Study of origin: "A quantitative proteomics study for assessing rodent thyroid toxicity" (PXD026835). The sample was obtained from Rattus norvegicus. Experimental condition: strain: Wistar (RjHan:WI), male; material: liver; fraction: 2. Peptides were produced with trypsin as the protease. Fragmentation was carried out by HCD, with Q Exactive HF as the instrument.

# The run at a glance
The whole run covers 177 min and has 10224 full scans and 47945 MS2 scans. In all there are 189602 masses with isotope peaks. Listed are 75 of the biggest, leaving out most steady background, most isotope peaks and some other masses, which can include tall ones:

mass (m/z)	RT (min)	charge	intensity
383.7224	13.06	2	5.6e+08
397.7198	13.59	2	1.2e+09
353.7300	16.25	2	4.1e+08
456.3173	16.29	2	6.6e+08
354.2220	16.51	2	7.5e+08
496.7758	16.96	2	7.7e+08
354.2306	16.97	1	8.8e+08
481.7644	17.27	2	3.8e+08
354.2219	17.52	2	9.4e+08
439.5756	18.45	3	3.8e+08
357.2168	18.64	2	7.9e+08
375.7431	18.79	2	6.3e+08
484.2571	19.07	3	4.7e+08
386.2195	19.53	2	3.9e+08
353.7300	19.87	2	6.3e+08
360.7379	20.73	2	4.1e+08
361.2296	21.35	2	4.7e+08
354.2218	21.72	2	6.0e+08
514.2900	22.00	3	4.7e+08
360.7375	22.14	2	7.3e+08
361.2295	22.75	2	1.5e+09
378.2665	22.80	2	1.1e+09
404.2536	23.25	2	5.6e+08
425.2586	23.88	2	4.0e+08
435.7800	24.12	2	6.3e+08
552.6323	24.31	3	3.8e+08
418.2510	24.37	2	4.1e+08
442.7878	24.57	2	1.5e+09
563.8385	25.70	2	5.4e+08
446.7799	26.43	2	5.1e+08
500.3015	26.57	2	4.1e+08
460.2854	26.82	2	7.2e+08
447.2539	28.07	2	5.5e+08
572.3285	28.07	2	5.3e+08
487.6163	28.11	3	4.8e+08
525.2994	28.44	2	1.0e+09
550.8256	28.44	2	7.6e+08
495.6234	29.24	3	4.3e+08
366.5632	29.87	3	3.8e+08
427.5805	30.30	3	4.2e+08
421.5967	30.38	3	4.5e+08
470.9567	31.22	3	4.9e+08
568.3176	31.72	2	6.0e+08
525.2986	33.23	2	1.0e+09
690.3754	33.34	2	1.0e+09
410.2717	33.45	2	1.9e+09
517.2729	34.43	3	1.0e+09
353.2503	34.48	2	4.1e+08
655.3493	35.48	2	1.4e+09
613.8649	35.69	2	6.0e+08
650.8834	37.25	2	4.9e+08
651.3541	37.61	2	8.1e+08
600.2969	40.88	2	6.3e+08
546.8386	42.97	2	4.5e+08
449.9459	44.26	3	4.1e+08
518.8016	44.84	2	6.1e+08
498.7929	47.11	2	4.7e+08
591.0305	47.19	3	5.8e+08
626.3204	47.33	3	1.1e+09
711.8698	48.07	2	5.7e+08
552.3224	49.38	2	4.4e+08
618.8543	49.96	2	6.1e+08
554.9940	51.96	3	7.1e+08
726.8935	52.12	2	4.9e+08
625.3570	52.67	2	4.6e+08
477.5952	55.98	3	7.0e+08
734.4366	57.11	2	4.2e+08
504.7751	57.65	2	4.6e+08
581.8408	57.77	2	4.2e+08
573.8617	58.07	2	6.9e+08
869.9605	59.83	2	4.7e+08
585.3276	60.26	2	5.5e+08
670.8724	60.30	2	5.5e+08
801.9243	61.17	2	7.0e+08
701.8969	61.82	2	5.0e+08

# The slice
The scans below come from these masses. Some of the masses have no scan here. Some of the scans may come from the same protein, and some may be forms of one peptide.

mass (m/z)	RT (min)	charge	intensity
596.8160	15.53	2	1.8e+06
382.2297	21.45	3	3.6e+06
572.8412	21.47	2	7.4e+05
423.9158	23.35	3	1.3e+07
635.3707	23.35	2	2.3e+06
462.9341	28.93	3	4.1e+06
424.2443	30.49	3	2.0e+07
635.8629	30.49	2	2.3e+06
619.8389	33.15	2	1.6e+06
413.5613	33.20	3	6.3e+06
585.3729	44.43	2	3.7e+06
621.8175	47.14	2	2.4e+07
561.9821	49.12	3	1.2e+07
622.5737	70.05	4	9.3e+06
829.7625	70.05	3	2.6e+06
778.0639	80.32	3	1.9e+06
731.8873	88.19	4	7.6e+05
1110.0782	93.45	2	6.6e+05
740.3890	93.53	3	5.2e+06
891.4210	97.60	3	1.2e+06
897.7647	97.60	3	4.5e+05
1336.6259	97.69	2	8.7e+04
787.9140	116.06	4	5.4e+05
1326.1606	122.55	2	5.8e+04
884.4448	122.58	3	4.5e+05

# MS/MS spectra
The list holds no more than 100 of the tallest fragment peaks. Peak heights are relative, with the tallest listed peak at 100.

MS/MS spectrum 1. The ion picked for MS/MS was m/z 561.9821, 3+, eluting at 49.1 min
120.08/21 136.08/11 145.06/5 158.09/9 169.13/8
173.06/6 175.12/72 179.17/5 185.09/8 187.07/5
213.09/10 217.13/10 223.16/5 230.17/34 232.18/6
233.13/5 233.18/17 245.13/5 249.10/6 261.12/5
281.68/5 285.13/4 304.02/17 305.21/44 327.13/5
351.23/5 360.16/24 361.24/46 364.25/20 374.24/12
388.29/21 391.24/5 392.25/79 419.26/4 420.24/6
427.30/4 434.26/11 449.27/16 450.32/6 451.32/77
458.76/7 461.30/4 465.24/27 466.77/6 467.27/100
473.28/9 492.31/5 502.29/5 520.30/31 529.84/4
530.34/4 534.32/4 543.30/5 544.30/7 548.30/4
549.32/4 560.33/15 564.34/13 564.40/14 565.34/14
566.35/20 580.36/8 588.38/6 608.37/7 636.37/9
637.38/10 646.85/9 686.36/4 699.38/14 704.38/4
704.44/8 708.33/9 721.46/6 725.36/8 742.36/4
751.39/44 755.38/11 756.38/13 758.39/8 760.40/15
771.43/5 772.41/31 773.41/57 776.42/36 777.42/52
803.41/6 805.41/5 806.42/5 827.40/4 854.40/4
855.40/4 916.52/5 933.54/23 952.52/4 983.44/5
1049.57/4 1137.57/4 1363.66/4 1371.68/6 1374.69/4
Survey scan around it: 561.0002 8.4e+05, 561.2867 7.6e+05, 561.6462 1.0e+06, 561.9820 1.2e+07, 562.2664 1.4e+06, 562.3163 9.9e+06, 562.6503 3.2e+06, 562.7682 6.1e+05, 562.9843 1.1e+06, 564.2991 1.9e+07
Candidate: [+304.2071]-SPFDPDNK[+304.2071]R, 95%
Marked peaks: 120.08: imm F | 158.09: y1-NH3 | 175.12: y1 | 305.21: whole tag | 327.13: internal PDN | 360.16: internal PFD | 361.24: y3++ | 364.25: a1 | 392.25: b1 | 458.76: y5-NH3++ | 461.30: a2 | 467.27: y5++ | 608.37: a3 | 636.37: b3 | 646.85: y8++ | 704.44: y3-NH3 | 721.46: y3 | 751.39: b4 | 916.52: y5-NH3 | 933.54: y5

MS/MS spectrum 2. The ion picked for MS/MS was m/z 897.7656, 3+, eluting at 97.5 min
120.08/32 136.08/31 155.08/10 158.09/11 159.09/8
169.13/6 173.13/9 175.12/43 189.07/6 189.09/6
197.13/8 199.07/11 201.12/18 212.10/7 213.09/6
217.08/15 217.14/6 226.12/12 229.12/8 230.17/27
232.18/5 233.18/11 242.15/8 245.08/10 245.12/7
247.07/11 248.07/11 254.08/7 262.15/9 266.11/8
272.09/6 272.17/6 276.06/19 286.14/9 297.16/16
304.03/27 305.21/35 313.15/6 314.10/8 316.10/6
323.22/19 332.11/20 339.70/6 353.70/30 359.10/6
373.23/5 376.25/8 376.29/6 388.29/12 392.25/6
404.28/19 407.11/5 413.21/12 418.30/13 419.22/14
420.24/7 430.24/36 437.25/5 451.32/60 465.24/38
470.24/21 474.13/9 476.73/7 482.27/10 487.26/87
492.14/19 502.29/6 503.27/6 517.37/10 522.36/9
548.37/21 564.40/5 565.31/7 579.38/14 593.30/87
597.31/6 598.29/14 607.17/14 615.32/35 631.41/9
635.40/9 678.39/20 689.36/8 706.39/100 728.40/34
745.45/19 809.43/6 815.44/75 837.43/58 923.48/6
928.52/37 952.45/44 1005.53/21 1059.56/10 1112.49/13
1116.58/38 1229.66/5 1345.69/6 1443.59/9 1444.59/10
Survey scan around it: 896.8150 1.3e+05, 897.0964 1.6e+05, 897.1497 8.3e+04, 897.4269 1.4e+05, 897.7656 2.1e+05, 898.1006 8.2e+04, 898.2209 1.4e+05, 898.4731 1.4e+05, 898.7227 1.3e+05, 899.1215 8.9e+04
Candidate: [+304.2071]-C[+57.0215]QLMDC[+57.0215]SEDLGM[+15.9949]LSIQGPASR as its M+3 isotope, 90%
Marked peaks: 155.08: internal GP | 158.09: y1-NH3 | 173.13: internal LS-CO | 175.12: y1 | 189.09: internal SE-CO | 199.07: internal SE-H2O | 201.12: internal LS | 217.08: internal SE | 226.12: internal GPA | 229.12: internal DL | 242.15: internal QL | 245.08: internal ED | 245.12: y2-NH3 | 247.07: internal MD | 248.07: internal C[+57.0215]S | 262.15: y2 | 276.06: internal DC[+57.0215] | 286.14: internal DLG | 305.21: whole tag | 313.15: internal GPAS | 314.10: internal SED-H2O | 332.11: internal SED | 407.11: internal MDC[+57.0215] | 413.21: y4-NH3 | 430.24: y4 | 437.25: a1 | 465.24: b1 | 470.24: y5-NH3 | 487.26: y5 | 492.14: internal DC[+57.0215]SE | 565.31: a2 | 593.30: b2 | 597.31: y6-H2O | 598.29: y6-NH3 | 615.32: y6 | 678.39: a3 | 689.36: b3-NH3 | 706.39: b3 | 728.40: y7 | 809.43: a4 | 815.44: y8 | 837.43: b4 | 928.52: y9 | 952.45: b5 | 1112.49: b6 | 1443.59: b9 | 1444.59: b9 isotope

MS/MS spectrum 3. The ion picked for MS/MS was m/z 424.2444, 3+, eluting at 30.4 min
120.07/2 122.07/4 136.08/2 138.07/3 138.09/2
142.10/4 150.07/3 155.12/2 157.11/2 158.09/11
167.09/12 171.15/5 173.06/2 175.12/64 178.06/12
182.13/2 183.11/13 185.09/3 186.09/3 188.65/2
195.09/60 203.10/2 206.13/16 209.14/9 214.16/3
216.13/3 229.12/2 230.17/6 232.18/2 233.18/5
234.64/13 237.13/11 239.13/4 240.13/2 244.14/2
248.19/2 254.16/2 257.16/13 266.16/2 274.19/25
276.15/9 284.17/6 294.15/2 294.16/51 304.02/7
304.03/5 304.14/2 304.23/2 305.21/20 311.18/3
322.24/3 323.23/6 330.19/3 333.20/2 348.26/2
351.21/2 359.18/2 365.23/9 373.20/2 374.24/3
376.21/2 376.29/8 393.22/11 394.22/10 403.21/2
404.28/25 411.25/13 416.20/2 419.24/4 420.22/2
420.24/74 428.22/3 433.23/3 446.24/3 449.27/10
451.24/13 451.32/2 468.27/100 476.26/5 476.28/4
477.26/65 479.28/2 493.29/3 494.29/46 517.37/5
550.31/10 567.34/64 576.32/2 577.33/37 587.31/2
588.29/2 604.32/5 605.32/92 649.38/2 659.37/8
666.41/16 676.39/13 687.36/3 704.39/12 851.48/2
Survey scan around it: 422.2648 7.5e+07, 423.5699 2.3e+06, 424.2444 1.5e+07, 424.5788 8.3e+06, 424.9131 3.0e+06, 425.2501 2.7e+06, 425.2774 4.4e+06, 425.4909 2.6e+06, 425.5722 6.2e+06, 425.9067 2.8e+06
Candidate: [+304.2071]-N[+0.9840]GQVVGHVR, 99%
Marked peaks: 157.11: y1-H2O | 158.09: y1-NH3 | 167.09: internal GH-CO | 175.12: y1 | 186.09: internal GQ | 195.09: internal GH | 206.13: y3++ | 209.14: internal HV-CO | 234.64: y4++ | 237.13: internal HV | 257.16: y2-NH3 | 274.19: y2 | 284.17: y5++ | 294.16: internal VGH | 305.21: whole tag | 393.22: internal VVGH | 394.22: y3-NH3 | 411.25: y3 | 420.24: b1 | 449.27: a2 | 451.24: y4-NH3 | 468.27: y4 | 477.26: b2 | 550.31: y5-NH3 | 567.34: y5 | 577.33: a3 | 587.31: b3-H2O | 588.29: b3-NH3 | 605.32: b3 | 649.38: y6-NH3 | 666.41: y6 | 676.39: a4 | 687.36: b4-NH3 | 704.39: b4 | 851.48: y8

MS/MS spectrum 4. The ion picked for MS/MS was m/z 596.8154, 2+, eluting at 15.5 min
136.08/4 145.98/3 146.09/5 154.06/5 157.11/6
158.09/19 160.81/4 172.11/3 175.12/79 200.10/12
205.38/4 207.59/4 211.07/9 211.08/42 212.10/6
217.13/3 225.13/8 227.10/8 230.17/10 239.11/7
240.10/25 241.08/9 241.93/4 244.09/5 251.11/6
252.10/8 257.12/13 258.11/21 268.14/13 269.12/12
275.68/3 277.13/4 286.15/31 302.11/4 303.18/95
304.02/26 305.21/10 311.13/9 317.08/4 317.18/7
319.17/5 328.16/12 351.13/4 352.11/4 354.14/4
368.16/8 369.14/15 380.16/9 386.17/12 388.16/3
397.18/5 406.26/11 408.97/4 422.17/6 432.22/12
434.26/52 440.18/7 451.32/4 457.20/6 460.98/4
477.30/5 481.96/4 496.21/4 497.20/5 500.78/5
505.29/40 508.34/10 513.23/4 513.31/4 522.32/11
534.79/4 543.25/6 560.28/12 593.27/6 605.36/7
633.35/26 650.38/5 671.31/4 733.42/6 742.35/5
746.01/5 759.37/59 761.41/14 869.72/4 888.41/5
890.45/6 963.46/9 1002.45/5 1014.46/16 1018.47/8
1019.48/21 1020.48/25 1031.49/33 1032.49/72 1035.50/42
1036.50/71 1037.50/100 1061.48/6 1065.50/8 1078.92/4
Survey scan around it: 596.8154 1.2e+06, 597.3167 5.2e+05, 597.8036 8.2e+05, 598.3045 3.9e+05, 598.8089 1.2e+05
Candidate: [+304.2071]-EAQQEQR, 99%
Marked peaks: 157.11: y1-H2O | 158.09: y1-NH3 | 175.12: y1 | 286.15: y2-NH3 | 303.18: y2 | 305.21: whole tag | 328.16: internal AQQ | 368.16: internal QQE-H2O | 386.17: internal QQE | 406.26: a1 | 432.22: y3 | 434.26: b1 | 457.20: internal AQQE | 477.30: a2 | 505.29: b2 | 543.25: y4-NH3 | 560.28: y4 | 605.36: a3 | 633.35: b3 | 671.31: y5-NH3 | 733.42: a4 | 742.35: y6-NH3 | 759.37: y6 | 761.41: b4 | 890.45: b5

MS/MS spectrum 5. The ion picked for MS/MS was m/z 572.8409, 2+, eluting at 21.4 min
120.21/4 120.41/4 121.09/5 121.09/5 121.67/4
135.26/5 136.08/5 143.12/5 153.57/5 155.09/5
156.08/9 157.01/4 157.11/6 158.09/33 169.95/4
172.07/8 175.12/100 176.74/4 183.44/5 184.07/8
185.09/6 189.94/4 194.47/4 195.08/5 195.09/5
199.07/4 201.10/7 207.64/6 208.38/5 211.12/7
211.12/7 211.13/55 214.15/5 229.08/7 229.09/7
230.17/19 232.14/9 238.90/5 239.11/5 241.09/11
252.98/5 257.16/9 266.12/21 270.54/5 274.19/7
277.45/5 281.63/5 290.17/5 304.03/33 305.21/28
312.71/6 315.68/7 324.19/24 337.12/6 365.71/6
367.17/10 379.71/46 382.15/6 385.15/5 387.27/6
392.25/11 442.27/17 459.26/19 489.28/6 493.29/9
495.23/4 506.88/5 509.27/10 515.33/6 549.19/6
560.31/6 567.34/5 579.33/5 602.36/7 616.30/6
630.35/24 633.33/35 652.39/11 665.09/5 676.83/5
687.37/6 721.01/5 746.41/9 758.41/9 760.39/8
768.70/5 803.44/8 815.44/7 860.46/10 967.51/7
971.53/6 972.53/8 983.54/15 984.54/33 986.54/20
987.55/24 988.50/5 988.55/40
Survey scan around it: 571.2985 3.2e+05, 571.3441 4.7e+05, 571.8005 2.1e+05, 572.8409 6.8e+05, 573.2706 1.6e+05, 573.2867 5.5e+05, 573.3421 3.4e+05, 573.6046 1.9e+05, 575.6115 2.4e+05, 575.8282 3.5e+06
Candidate: [+304.2071]-STHQLVR, 99%
Marked peaks: 157.11: y1-H2O | 158.09: y1-NH3 | 175.12: y1 | 257.16: y2-NH3 | 274.19: y2 | 305.21: whole tag | 367.17: internal THQ | 379.71: b4++ | 387.27: y3 | 392.25: b1 | 493.29: b2 | 515.33: y4 | 602.36: a3 | 630.35: b3 | 652.39: y5 | 758.41: b4

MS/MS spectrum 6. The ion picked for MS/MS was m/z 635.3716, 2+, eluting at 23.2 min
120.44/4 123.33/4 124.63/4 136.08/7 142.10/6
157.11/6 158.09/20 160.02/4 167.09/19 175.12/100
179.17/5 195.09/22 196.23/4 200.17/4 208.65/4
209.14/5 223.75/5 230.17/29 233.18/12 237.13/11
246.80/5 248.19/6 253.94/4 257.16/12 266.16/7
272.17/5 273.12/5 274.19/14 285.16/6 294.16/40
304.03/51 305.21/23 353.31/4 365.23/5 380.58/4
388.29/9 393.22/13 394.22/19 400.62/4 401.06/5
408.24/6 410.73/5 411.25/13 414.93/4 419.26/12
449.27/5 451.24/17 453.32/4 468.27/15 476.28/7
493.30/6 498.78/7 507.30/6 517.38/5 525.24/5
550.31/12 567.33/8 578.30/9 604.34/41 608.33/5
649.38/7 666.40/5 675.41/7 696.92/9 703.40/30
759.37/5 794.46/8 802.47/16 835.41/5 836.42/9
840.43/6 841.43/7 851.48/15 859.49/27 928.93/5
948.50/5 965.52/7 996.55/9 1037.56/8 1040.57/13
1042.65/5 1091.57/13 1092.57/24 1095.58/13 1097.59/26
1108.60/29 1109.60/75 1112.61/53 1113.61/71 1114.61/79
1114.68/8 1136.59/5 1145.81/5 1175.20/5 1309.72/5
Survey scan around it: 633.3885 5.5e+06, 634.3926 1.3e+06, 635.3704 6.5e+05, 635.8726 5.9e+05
Relative to scan 3, the neutral mass is about 0.98 Da lighter. The peaks in common include scan 3's y1, y2, y3, y4, y5, y6 and y8. Moved by the same mass: that scan's b1 to 419.26, b2 to 476.28, b3 to 604.34, b4 to 703.40.
Candidate: [+304.2071]-NGQVVGHVR, 99%
Marked peaks: 157.11: y1-H2O | 158.09: y1-NH3 | 175.12: y1 | 257.16: y2-NH3 | 274.19: y2 | 285.16: internal GQV | 294.16: internal VGH | 305.21: whole tag | 393.22: internal VVGH | 394.22: y3-NH3 | 411.25: y3 | 419.26: b1 | 451.24: y4-NH3 | 468.27: y4 | 476.28: b2 | 498.78: b7++ | 550.31: y5-NH3 | 567.33: y5 | 604.34: b3 | 649.38: y6-NH3 | 666.40: y6 | 675.41: a4 | 703.40: b4 | 794.46: y7 | 802.47: b5 | 851.48: y8 | 859.49: b6 | 996.55: b7

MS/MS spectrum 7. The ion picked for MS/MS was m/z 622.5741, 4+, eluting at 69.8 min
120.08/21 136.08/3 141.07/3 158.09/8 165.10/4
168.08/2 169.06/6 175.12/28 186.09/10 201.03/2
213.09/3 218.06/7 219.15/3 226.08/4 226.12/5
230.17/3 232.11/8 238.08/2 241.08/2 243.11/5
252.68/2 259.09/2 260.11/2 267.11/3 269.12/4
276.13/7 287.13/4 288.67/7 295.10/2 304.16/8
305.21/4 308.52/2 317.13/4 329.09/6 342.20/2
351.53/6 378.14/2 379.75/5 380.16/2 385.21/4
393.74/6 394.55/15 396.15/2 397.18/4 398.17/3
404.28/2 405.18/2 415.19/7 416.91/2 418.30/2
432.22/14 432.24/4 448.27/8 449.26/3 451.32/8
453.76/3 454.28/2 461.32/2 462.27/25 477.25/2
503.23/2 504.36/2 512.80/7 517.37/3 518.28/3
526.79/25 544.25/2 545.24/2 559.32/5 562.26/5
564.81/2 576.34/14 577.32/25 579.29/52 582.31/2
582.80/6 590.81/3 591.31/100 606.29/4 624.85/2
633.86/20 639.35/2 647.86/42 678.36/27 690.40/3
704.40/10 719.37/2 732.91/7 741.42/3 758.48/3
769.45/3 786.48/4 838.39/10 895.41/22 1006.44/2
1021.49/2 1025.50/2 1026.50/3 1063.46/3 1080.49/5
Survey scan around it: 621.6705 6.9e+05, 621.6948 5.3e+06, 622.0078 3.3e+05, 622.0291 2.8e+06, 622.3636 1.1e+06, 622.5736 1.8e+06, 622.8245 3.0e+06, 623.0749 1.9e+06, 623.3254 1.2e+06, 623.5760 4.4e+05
Candidate: [+304.2071]-RDPLHEELLGQGC[+57.0215]VFQER, 99%
Marked peaks: 120.08: imm F | 158.09: y1-NH3 | 175.12: y1 | 186.09: internal GQ | 213.09: internal DP | 218.06: internal GC[+57.0215] | 232.11: internal C[+57.0215]V-CO | 241.08: internal EE-H2O | 243.11: internal GQG | 259.09: internal EE | 260.11: internal C[+57.0215]V | 267.11: internal HE | 276.13: internal FQ | 287.13: y2-NH3 | 288.67: b2++ | 304.16: y2 | 305.21: whole tag | 308.52: b5+++ | 317.13: internal GC[+57.0215]V | 351.53: b6+++ | 378.14: internal HEE-H2O | 393.74: b4++ | 394.55: b7+++ | 396.15: internal HEE | 405.18: internal FQE | 415.19: y3-NH3 | 432.22: y3 | 432.24: b8+++ | 453.76: b5-NH3++ | 461.32: b1 | 462.27: b5++ | 477.25: internal PLHE | 503.23: y8-H2O++ | 518.28: b6-NH3++ | 526.79: b6++ | 559.32: b2-NH3 | 562.26: y4-NH3 | 576.34: b2 | 579.29: y4 | 582.31: b7-H2O++ | 582.80: b7-NH3++ | 591.31: b7++ | 606.29: internal PLHEE | 639.35: b8-NH3++ | 647.86: b8++ | 678.36: y5 | 704.40: b9++ | 719.37: internal PLHEEL | 732.91: b10++ | 758.48: a4 | 769.45: b4-NH3 | 786.48: b4 | 838.39: y6 | 895.41: y7 | 1006.44: y8-NH3 | 1063.46: y9-NH3 | 1080.49: y9

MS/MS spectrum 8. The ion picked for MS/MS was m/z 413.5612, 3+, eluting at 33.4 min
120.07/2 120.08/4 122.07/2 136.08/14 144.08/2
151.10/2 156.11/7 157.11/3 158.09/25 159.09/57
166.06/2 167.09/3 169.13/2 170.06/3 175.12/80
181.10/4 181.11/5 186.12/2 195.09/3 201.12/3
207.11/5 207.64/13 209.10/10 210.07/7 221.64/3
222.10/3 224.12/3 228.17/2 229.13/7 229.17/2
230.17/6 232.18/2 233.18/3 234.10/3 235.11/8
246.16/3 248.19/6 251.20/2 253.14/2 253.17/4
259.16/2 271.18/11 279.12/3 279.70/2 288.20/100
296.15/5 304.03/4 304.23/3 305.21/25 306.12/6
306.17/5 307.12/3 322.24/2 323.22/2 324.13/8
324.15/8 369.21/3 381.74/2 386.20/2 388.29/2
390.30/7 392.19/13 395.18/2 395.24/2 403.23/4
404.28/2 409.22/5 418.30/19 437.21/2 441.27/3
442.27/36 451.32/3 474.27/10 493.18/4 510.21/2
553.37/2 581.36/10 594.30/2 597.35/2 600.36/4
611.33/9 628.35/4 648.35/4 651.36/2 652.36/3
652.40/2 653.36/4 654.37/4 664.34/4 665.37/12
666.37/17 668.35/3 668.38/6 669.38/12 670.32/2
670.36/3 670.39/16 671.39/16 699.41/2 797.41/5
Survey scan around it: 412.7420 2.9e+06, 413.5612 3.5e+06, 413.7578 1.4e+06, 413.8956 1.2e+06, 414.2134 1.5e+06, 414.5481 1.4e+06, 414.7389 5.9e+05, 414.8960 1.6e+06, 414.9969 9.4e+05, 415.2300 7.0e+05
Candidate: [+304.2071]-HWHADLR, 99%
Marked peaks: 157.11: y1-H2O | 158.09: y1-NH3 | 159.09: imm W | 175.12: y1 | 181.11: internal HA-CO | 209.10: internal HA | 221.64: b1++ | 271.18: y2-NH3 | 288.20: y2 | 296.15: internal WH-CO | 305.21: whole tag | 306.17: y5++ | 324.13: internal HAD | 324.15: internal WH | 386.20: y3-NH3 | 395.18: internal WHA | 403.23: y3 | 437.21: internal HADL | 442.27: b1 | 474.27: y4 | 510.21: internal WHAD | 594.30: y5-NH3 | 600.36: a2 | 611.33: y5 | 628.35: b2 | 797.41: y6

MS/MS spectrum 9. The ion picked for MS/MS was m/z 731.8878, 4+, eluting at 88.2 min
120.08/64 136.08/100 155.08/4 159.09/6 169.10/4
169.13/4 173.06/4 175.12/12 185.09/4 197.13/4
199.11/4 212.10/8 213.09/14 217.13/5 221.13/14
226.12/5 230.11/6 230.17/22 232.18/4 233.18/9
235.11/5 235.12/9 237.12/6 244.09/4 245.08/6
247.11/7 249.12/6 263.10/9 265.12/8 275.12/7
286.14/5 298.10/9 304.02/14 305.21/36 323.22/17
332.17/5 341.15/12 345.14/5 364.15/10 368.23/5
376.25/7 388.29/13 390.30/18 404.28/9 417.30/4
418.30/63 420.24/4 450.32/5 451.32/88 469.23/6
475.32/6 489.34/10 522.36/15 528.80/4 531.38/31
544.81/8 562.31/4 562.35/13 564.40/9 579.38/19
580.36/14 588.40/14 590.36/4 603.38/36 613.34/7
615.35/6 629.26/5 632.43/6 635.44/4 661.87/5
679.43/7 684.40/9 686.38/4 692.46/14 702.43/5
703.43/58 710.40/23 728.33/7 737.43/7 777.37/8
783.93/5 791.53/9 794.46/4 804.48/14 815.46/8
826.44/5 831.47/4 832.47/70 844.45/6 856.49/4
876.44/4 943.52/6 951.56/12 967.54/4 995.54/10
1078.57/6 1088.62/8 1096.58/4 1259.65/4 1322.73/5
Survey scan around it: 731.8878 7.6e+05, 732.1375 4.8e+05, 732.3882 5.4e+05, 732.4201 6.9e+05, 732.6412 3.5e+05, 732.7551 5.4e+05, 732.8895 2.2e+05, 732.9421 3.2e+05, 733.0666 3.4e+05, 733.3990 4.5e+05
Candidate: [+304.2071]-LLGDEYTFDFPPHHC[+57.0215]VIQK[+304.2071], 99%
Marked peaks: 120.08: imm F | 136.08: imm Y | 173.06: internal GD | 221.13: internal TF-CO | 235.11: internal FD-CO | 235.12: internal PH | 237.12: internal YT-CO | 245.08: internal DE | 247.11: internal YT-H2O | 249.12: internal TF | 263.10: internal FD | 265.12: internal YT | 275.12: internal HH | 286.14: internal LGD | 298.10: internal HC[+57.0215] | 305.21: whole tag | 332.17: internal PPH | 364.15: internal TFD | 390.30: a1 | 418.30: b1 | 451.32: y1 | 469.23: internal PPHH | 531.38: b2 | 544.81: y6++ | 562.35: y2-NH3 | 579.38: y2 | 588.40: b3 | 613.34: y7++ | 629.26: internal PPHHC[+57.0215] | 661.87: y8++ | 692.46: y3 | 703.43: b4 | 710.40: y9++ | 728.33: internal PPHHC[+57.0215]V | 783.93: y10++ | 791.53: y4 | 804.48: a5 | 832.47: b5 | 951.56: y5 | 967.54: a6 | 995.54: b6 | 1078.57: b7-H2O | 1088.62: y6 | 1096.58: b7 | 1322.73: y8

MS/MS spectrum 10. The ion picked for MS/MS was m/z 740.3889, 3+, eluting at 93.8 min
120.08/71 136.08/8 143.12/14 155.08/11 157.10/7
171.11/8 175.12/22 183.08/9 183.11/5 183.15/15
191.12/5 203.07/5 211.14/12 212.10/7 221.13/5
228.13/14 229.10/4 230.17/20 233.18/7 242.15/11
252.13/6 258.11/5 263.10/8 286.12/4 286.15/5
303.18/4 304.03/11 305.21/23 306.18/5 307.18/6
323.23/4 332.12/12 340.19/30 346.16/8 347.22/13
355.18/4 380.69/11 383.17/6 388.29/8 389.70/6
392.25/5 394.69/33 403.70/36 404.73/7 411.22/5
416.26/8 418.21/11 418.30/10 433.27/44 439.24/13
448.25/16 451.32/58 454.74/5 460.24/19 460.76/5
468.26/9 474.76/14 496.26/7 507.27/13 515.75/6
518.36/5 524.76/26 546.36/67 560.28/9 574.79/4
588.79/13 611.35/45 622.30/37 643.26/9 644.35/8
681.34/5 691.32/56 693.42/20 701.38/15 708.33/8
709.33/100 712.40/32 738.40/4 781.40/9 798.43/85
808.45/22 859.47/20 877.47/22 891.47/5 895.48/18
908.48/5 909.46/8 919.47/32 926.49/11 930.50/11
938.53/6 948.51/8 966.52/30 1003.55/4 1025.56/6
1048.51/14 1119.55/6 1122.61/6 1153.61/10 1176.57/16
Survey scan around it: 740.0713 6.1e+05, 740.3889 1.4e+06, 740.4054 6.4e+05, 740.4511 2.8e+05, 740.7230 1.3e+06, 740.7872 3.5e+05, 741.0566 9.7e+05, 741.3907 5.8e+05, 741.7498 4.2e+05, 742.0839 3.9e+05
Candidate: [+304.2071]-SDDSPLEAGLAFTC[+57.0215]K[+304.2071], 99%
Marked peaks: 120.08: imm F | 242.15: internal AGL | 258.11: internal EAG | 305.21: whole tag | 306.18: y2++ | 340.19: internal PLE | 392.25: b1 | 411.22: internal PLEA | 451.32: y1 | 507.27: b2 | 611.35: y2 | 622.30: b3 | 681.34: a4 | 691.32: b4-H2O | 709.33: b4 | 712.40: y3 | 859.47: y4 | 891.47: a6 | 919.47: b6 | 930.50: y5 | 1048.51: b7 | 1119.55: b8 | 1176.57: b9

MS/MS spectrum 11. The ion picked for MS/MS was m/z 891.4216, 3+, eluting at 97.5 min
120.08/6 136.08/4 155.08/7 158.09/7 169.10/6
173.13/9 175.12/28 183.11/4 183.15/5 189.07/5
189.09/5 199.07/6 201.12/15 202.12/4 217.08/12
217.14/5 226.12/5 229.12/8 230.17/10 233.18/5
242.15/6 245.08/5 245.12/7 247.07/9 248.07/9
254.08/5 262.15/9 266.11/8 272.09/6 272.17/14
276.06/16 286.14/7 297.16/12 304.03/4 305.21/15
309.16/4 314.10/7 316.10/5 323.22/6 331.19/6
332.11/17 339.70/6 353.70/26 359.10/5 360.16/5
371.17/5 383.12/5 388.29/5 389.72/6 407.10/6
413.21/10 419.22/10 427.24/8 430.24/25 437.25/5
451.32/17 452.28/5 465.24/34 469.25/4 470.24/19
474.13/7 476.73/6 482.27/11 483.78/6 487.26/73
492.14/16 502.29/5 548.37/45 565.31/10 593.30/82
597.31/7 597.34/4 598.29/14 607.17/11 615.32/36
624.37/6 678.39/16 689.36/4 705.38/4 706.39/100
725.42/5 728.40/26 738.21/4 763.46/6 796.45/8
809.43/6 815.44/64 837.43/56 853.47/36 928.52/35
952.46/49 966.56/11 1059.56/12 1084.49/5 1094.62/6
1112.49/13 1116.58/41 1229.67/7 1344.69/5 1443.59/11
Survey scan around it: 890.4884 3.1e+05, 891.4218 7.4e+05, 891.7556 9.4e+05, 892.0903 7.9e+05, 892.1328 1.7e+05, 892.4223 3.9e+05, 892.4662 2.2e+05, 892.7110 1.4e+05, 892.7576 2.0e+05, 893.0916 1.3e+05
Candidate: [+304.2071]-C[+57.0215]QLMDC[+57.0215]SEDLGMLSIQGPASR, 99%
Marked peaks: 155.08: internal GP | 158.09: y1-NH3 | 169.10: internal PA | 173.13: internal LS-CO | 175.12: y1 | 183.11: internal LS-H2O | 189.07: internal GM | 189.09: internal SE-CO | 199.07: internal SE-H2O | 201.12: internal LS | 217.08: internal SE | 226.12: internal GPA | 229.12: internal DL | 242.15: internal QL | 245.08: internal ED | 245.12: y2-NH3 | 247.07: internal MD | 248.07: internal C[+57.0215]S | 262.15: y2 | 276.06: internal DC[+57.0215] | 286.14: internal DLG | 305.21: whole tag | 314.10: internal SED-H2O | 332.11: internal SED | 360.16: internal LMD | 407.10: internal MDC[+57.0215] | 413.21: y4-NH3 | 430.24: y4 | 437.25: a1 | 465.24: b1 | 469.25: y5-H2O | 470.24: y5-NH3 | 487.26: y5 | 492.14: internal DC[+57.0215]SE | 565.31: a2 | 593.30: b2 | 597.31: y6-H2O | 598.29: y6-NH3 | 615.32: y6 | 678.39: a3 | 689.36: b3-NH3 | 706.39: b3 | 728.40: y7 | 809.43: a4 | 815.44: y8 | 837.43: b4 | 928.52: y9 | 952.46: b5 | 1059.56: y10 | 1084.49: a6 | 1112.49: b6 | 1116.58: y11 | 1229.67: y12 | 1344.69: y13 | 1443.59: b9

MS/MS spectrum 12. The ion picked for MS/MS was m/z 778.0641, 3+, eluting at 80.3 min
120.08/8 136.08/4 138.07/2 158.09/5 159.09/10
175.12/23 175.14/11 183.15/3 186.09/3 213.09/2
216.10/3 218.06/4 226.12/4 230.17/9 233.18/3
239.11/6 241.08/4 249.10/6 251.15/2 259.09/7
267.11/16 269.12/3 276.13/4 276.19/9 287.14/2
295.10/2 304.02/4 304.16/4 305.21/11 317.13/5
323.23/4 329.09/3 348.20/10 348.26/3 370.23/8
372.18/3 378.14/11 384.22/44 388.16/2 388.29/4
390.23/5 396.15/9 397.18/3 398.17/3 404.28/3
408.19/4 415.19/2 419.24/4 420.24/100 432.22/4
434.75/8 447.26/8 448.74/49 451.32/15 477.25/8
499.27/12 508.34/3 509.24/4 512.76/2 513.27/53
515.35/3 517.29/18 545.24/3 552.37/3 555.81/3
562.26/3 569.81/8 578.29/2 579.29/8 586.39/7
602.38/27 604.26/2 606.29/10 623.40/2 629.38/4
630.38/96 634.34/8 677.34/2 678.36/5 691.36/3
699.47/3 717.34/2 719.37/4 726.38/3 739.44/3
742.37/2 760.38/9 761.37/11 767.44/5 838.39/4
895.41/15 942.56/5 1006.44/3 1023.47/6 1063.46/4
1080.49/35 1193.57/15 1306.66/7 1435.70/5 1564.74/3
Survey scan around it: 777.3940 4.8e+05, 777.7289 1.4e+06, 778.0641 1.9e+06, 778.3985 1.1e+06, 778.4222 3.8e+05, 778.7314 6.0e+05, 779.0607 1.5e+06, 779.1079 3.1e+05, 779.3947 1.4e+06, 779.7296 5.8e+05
Candidate: [+304.2071]-DPLHEELLGQGC[+57.0215]VFQER as its M+1 isotope, 99%
Marked peaks: 120.08: imm F | 158.09: y1-NH3 | 175.12: y1 | 186.09: internal GQ | 218.06: internal GC[+57.0215] | 239.11: internal HE-CO | 241.08: internal EE-H2O | 249.10: internal HE-H2O | 251.15: internal LH | 259.09: internal EE | 267.11: internal HE | 276.13: internal FQ | 287.14: y2-NH3 | 304.16: y2 | 305.21: whole tag | 317.13: internal GC[+57.0215]V | 348.20: internal PLH | 372.18: internal EEL | 378.14: internal HEE-H2O | 384.22: b4++ | 396.15: internal HEE | 415.19: y3-NH3 | 420.24: b1 | 432.22: y3 | 448.74: b5++ | 477.25: internal PLHE | 509.24: internal LHEE | 513.27: b6++ | 517.29: b2 | 562.26: y4-NH3 | 569.81: b7++ | 579.29: y4 | 602.38: a3 | 606.29: internal PLHEE | 630.38: b3 | 678.36: y5 | 719.37: internal PLHEEL | 739.44: a4 | 767.44: b4 | 838.39: y6 | 895.41: y7 | 1006.44: y8-NH3 | 1023.47: y8 | 1063.46: y9-NH3 | 1080.49: y9 | 1193.57: y10 | 1306.66: y11 | 1435.70: y12 | 1564.74: y13

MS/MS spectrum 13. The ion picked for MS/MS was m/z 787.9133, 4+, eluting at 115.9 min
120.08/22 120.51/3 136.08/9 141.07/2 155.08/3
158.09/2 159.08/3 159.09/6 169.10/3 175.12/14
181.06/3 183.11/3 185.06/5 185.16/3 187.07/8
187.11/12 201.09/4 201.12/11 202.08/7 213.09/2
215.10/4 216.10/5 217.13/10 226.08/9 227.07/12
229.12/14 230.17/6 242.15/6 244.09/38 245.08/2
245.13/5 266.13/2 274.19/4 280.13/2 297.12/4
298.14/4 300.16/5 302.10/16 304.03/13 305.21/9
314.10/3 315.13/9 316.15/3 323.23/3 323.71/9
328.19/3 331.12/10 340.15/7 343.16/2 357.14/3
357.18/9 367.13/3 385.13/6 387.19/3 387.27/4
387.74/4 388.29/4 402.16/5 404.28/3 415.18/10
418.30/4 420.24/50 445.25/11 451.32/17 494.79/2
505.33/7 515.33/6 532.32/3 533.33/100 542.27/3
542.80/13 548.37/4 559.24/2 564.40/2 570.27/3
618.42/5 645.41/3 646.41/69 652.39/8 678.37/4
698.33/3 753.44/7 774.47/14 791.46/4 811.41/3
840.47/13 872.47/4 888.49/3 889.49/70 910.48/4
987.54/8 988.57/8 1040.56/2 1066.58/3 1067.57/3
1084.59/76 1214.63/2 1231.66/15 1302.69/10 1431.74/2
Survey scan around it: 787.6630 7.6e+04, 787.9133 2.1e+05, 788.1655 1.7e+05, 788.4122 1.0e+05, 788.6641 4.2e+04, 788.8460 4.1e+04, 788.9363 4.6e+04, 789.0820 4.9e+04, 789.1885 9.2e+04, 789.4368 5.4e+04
Candidate: [+304.2071]-DILQDVLDADLSNEAFPFSTHQLVR as its M+1 isotope, 98%
Marked peaks: 120.08: imm F | 158.09: y1-NH3 | 159.08: internal DA-CO | 175.12: y1 | 183.11: internal LS-H2O | 187.07: internal DA | 187.11: internal DV-CO | 201.09: internal EA | 201.12: internal LS | 202.08: internal SN | 215.10: internal DV | 216.10: internal QD-CO | 217.13: internal FP-CO | 229.12: internal LD | 242.15: internal LQ | 244.09: internal QD | 245.13: internal FP | 266.13: internal HQ | 274.19: y2 | 297.12: internal NEA-H2O | 298.14: internal DLS-H2O | 300.16: internal LDA | 302.10: internal DAD | 305.21: whole tag | 315.13: internal NEA | 316.15: internal DLS | 328.19: internal DVL | 331.12: internal SNE | 343.16: internal QDV | 357.18: internal LQD | 387.19: internal ADLS | 387.27: y3 | 402.16: internal SNEA | 415.18: internal LDAD | 420.24: b1 | 505.33: a2 | 515.33: y4 | 533.33: b2 | 542.80: y9++ | 570.27: internal PFSTH | 618.42: a3 | 646.41: b3 | 652.39: y5 | 698.33: internal PFSTHQ | 753.44: y6 | 774.47: b4 | 840.47: y7 | 872.47: b5-NH3 | 889.49: b5 | 987.54: y8 | 988.57: b6 | 1066.58: y9-H2O | 1067.57: y9-NH3 | 1084.59: y9 | 1214.63: y10-NH3 | 1231.66: y10 | 1302.69: y11 | 1431.74: y12

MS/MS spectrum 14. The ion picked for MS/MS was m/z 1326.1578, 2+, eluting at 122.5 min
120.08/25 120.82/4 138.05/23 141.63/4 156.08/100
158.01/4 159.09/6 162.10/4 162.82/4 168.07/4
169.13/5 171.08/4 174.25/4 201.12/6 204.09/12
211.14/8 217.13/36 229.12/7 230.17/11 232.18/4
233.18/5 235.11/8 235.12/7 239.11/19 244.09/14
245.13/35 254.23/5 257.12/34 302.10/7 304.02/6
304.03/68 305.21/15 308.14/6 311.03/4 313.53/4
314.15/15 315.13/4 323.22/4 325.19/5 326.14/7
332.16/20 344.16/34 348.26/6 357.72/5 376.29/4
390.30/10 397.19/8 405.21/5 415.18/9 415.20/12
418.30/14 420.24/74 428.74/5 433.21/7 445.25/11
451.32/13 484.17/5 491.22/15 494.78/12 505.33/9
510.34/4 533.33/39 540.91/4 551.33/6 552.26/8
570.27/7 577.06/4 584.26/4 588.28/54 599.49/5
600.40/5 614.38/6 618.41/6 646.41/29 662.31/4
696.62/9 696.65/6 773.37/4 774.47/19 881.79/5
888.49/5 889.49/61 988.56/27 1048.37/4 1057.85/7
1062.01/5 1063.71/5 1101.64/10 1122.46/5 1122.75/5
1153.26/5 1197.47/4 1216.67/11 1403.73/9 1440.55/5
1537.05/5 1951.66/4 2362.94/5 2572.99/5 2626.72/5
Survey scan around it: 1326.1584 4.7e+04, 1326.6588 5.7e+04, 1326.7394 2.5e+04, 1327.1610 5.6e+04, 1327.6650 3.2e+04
Candidate: [+304.2071]-DILQDVLDADLSNEAFPFSTH, 99%
Marked peaks: 120.08: imm F | 156.08: y1 | 201.12: internal LS | 217.13: internal FP-CO | 229.12: internal LD | 235.11: internal FS | 239.11: y2-H2O | 244.09: internal QD | 245.13: internal FP | 257.12: y2 | 302.10: internal DAD | 305.21: whole tag | 314.15: internal PFS-H2O | 315.13: internal NEA | 326.14: y3-H2O | 332.16: internal PFS | 344.16: y3 | 415.18: internal LDAD | 420.24: b1 | 433.21: internal PFST | 491.22: y4 | 505.33: a2 | 533.33: b2 | 570.27: y5-H2O | 588.28: y5 | 618.41: a3 | 646.41: b3 | 774.47: b4 | 889.49: b5 | 988.56: b6 | 1101.64: b7 | 1216.67: b8

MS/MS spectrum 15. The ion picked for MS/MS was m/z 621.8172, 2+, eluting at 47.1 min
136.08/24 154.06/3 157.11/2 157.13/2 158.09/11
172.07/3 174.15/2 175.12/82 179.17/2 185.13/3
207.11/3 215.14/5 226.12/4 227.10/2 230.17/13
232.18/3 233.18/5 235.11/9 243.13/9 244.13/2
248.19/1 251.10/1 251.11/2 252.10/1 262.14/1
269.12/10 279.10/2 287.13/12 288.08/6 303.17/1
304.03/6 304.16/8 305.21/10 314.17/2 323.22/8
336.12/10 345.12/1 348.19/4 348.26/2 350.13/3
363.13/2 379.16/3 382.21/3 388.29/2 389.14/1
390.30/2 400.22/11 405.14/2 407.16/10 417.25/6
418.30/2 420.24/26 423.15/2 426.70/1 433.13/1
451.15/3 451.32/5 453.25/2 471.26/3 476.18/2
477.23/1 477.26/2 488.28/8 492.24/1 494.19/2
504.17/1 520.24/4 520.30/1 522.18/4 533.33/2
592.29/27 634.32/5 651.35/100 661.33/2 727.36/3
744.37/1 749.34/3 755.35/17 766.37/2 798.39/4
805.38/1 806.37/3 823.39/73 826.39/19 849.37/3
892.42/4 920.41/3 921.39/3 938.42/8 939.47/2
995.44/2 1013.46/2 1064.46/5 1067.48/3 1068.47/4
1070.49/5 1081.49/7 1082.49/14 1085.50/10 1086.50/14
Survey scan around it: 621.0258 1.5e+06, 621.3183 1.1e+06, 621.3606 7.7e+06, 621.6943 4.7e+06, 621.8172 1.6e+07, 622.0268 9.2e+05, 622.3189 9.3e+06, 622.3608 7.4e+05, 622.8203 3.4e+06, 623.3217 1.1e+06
Candidate: [+304.2071]-N[+0.9840]GDYALER, 99%
Marked peaks: 136.08: imm Y | 157.11: y1-H2O | 157.13: internal AL-CO | 158.09: y1-NH3 | 175.12: y1 | 185.13: internal AL | 207.11: internal YA-CO | 215.14: internal LE-CO | 235.11: internal YA | 243.13: internal LE | 251.10: internal DY-CO | 279.10: internal DY | 287.13: y2-NH3 | 304.16: y2 | 305.21: whole tag | 314.17: internal ALE | 336.12: internal GDY | 348.19: internal YAL | 350.13: internal DYA | 400.22: y3-NH3 | 407.16: internal GDYA | 417.25: y3 | 420.24: b1 | 471.26: y4-NH3 | 477.23: internal YALE | 477.26: b2 | 488.28: y4 | 592.29: b3 | 634.32: y5-NH3 | 651.35: y5 | 727.36: a4 | 749.34: y6-NH3 | 755.35: b4 | 766.37: y6 | 798.39: a5 | 805.38: y7-H2O | 806.37: y7-NH3 | 823.39: y7 | 826.39: b5 | 939.47: b6

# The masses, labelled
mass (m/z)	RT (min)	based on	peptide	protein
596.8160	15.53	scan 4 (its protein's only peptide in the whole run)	[+304.2071]-EAQQEQR	Timmdc1 (rests on one peptide)
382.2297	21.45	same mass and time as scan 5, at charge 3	[+304.2071]-STHQLVR	Sardh
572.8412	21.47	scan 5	[+304.2071]-STHQLVR	Sardh
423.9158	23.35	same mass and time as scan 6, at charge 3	[+304.2071]-NGQVVGHVR	Sardh
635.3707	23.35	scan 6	[+304.2071]-NGQVVGHVR	Sardh
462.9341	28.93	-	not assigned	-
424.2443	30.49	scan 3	[+304.2071]-N[+0.9840]GQVVGHVR	Sardh
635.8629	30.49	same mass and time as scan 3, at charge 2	[+304.2071]-N[+0.9840]GQVVGHVR	Sardh
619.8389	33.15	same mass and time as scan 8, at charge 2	[+304.2071]-HWHADLR	Sardh
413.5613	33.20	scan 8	[+304.2071]-HWHADLR	Sardh
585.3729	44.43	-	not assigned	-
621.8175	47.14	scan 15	[+304.2071]-N[+0.9840]GDYALER	Sardh
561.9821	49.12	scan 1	[+304.2071]-SPFDPDNK[+304.2071]R	Sardh
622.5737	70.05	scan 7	[+304.2071]-RDPLHEELLGQGC[+57.0215]VFQER	Sardh
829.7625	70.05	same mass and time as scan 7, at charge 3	[+304.2071]-RDPLHEELLGQGC[+57.0215]VFQER	Sardh
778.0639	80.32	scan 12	[+304.2071]-DPLHEELLGQGC[+57.0215]VFQER as its M+1 isotope	Sardh
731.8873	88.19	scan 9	[+304.2071]-LLGDEYTFDFPPHHC[+57.0215]VIQK[+304.2071]	Sardh
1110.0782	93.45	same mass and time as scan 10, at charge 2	[+304.2071]-SDDSPLEAGLAFTC[+57.0215]K[+304.2071]	Sardh
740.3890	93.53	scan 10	[+304.2071]-SDDSPLEAGLAFTC[+57.0215]K[+304.2071]	Sardh
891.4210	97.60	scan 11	[+304.2071]-C[+57.0215]QLMDC[+57.0215]SEDLGMLSIQGPASR	Sardh
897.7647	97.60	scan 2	[+304.2071]-C[+57.0215]QLMDC[+57.0215]SEDLGM[+15.9949]LSIQGPASR as its M+3 isotope	Sardh
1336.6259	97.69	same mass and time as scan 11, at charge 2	[+304.2071]-C[+57.0215]QLMDC[+57.0215]SEDLGMLSIQGPASR	Sardh
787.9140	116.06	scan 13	[+304.2071]-DILQDVLDADLSNEAFPFSTHQLVR as its M+1 isotope	Sardh
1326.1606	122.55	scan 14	[+304.2071]-DILQDVLDADLSNEAFPFSTH	Sardh
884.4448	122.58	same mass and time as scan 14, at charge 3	[+304.2071]-DILQDVLDADLSNEAFPFSTH	Sardh

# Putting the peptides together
- Scans 1, 2, 3, 5, 6, 7, 8, 9, 10, 11, 12, 13, 14 and 15: 12 peptides of Sarcosine dehydrogenase, mitochondrial (Sardh, Q64380). These scans cover residues 486-503, 542-560, 672-717, 780-801, 846-854, 886-893 and 906-914 of its 919 residues.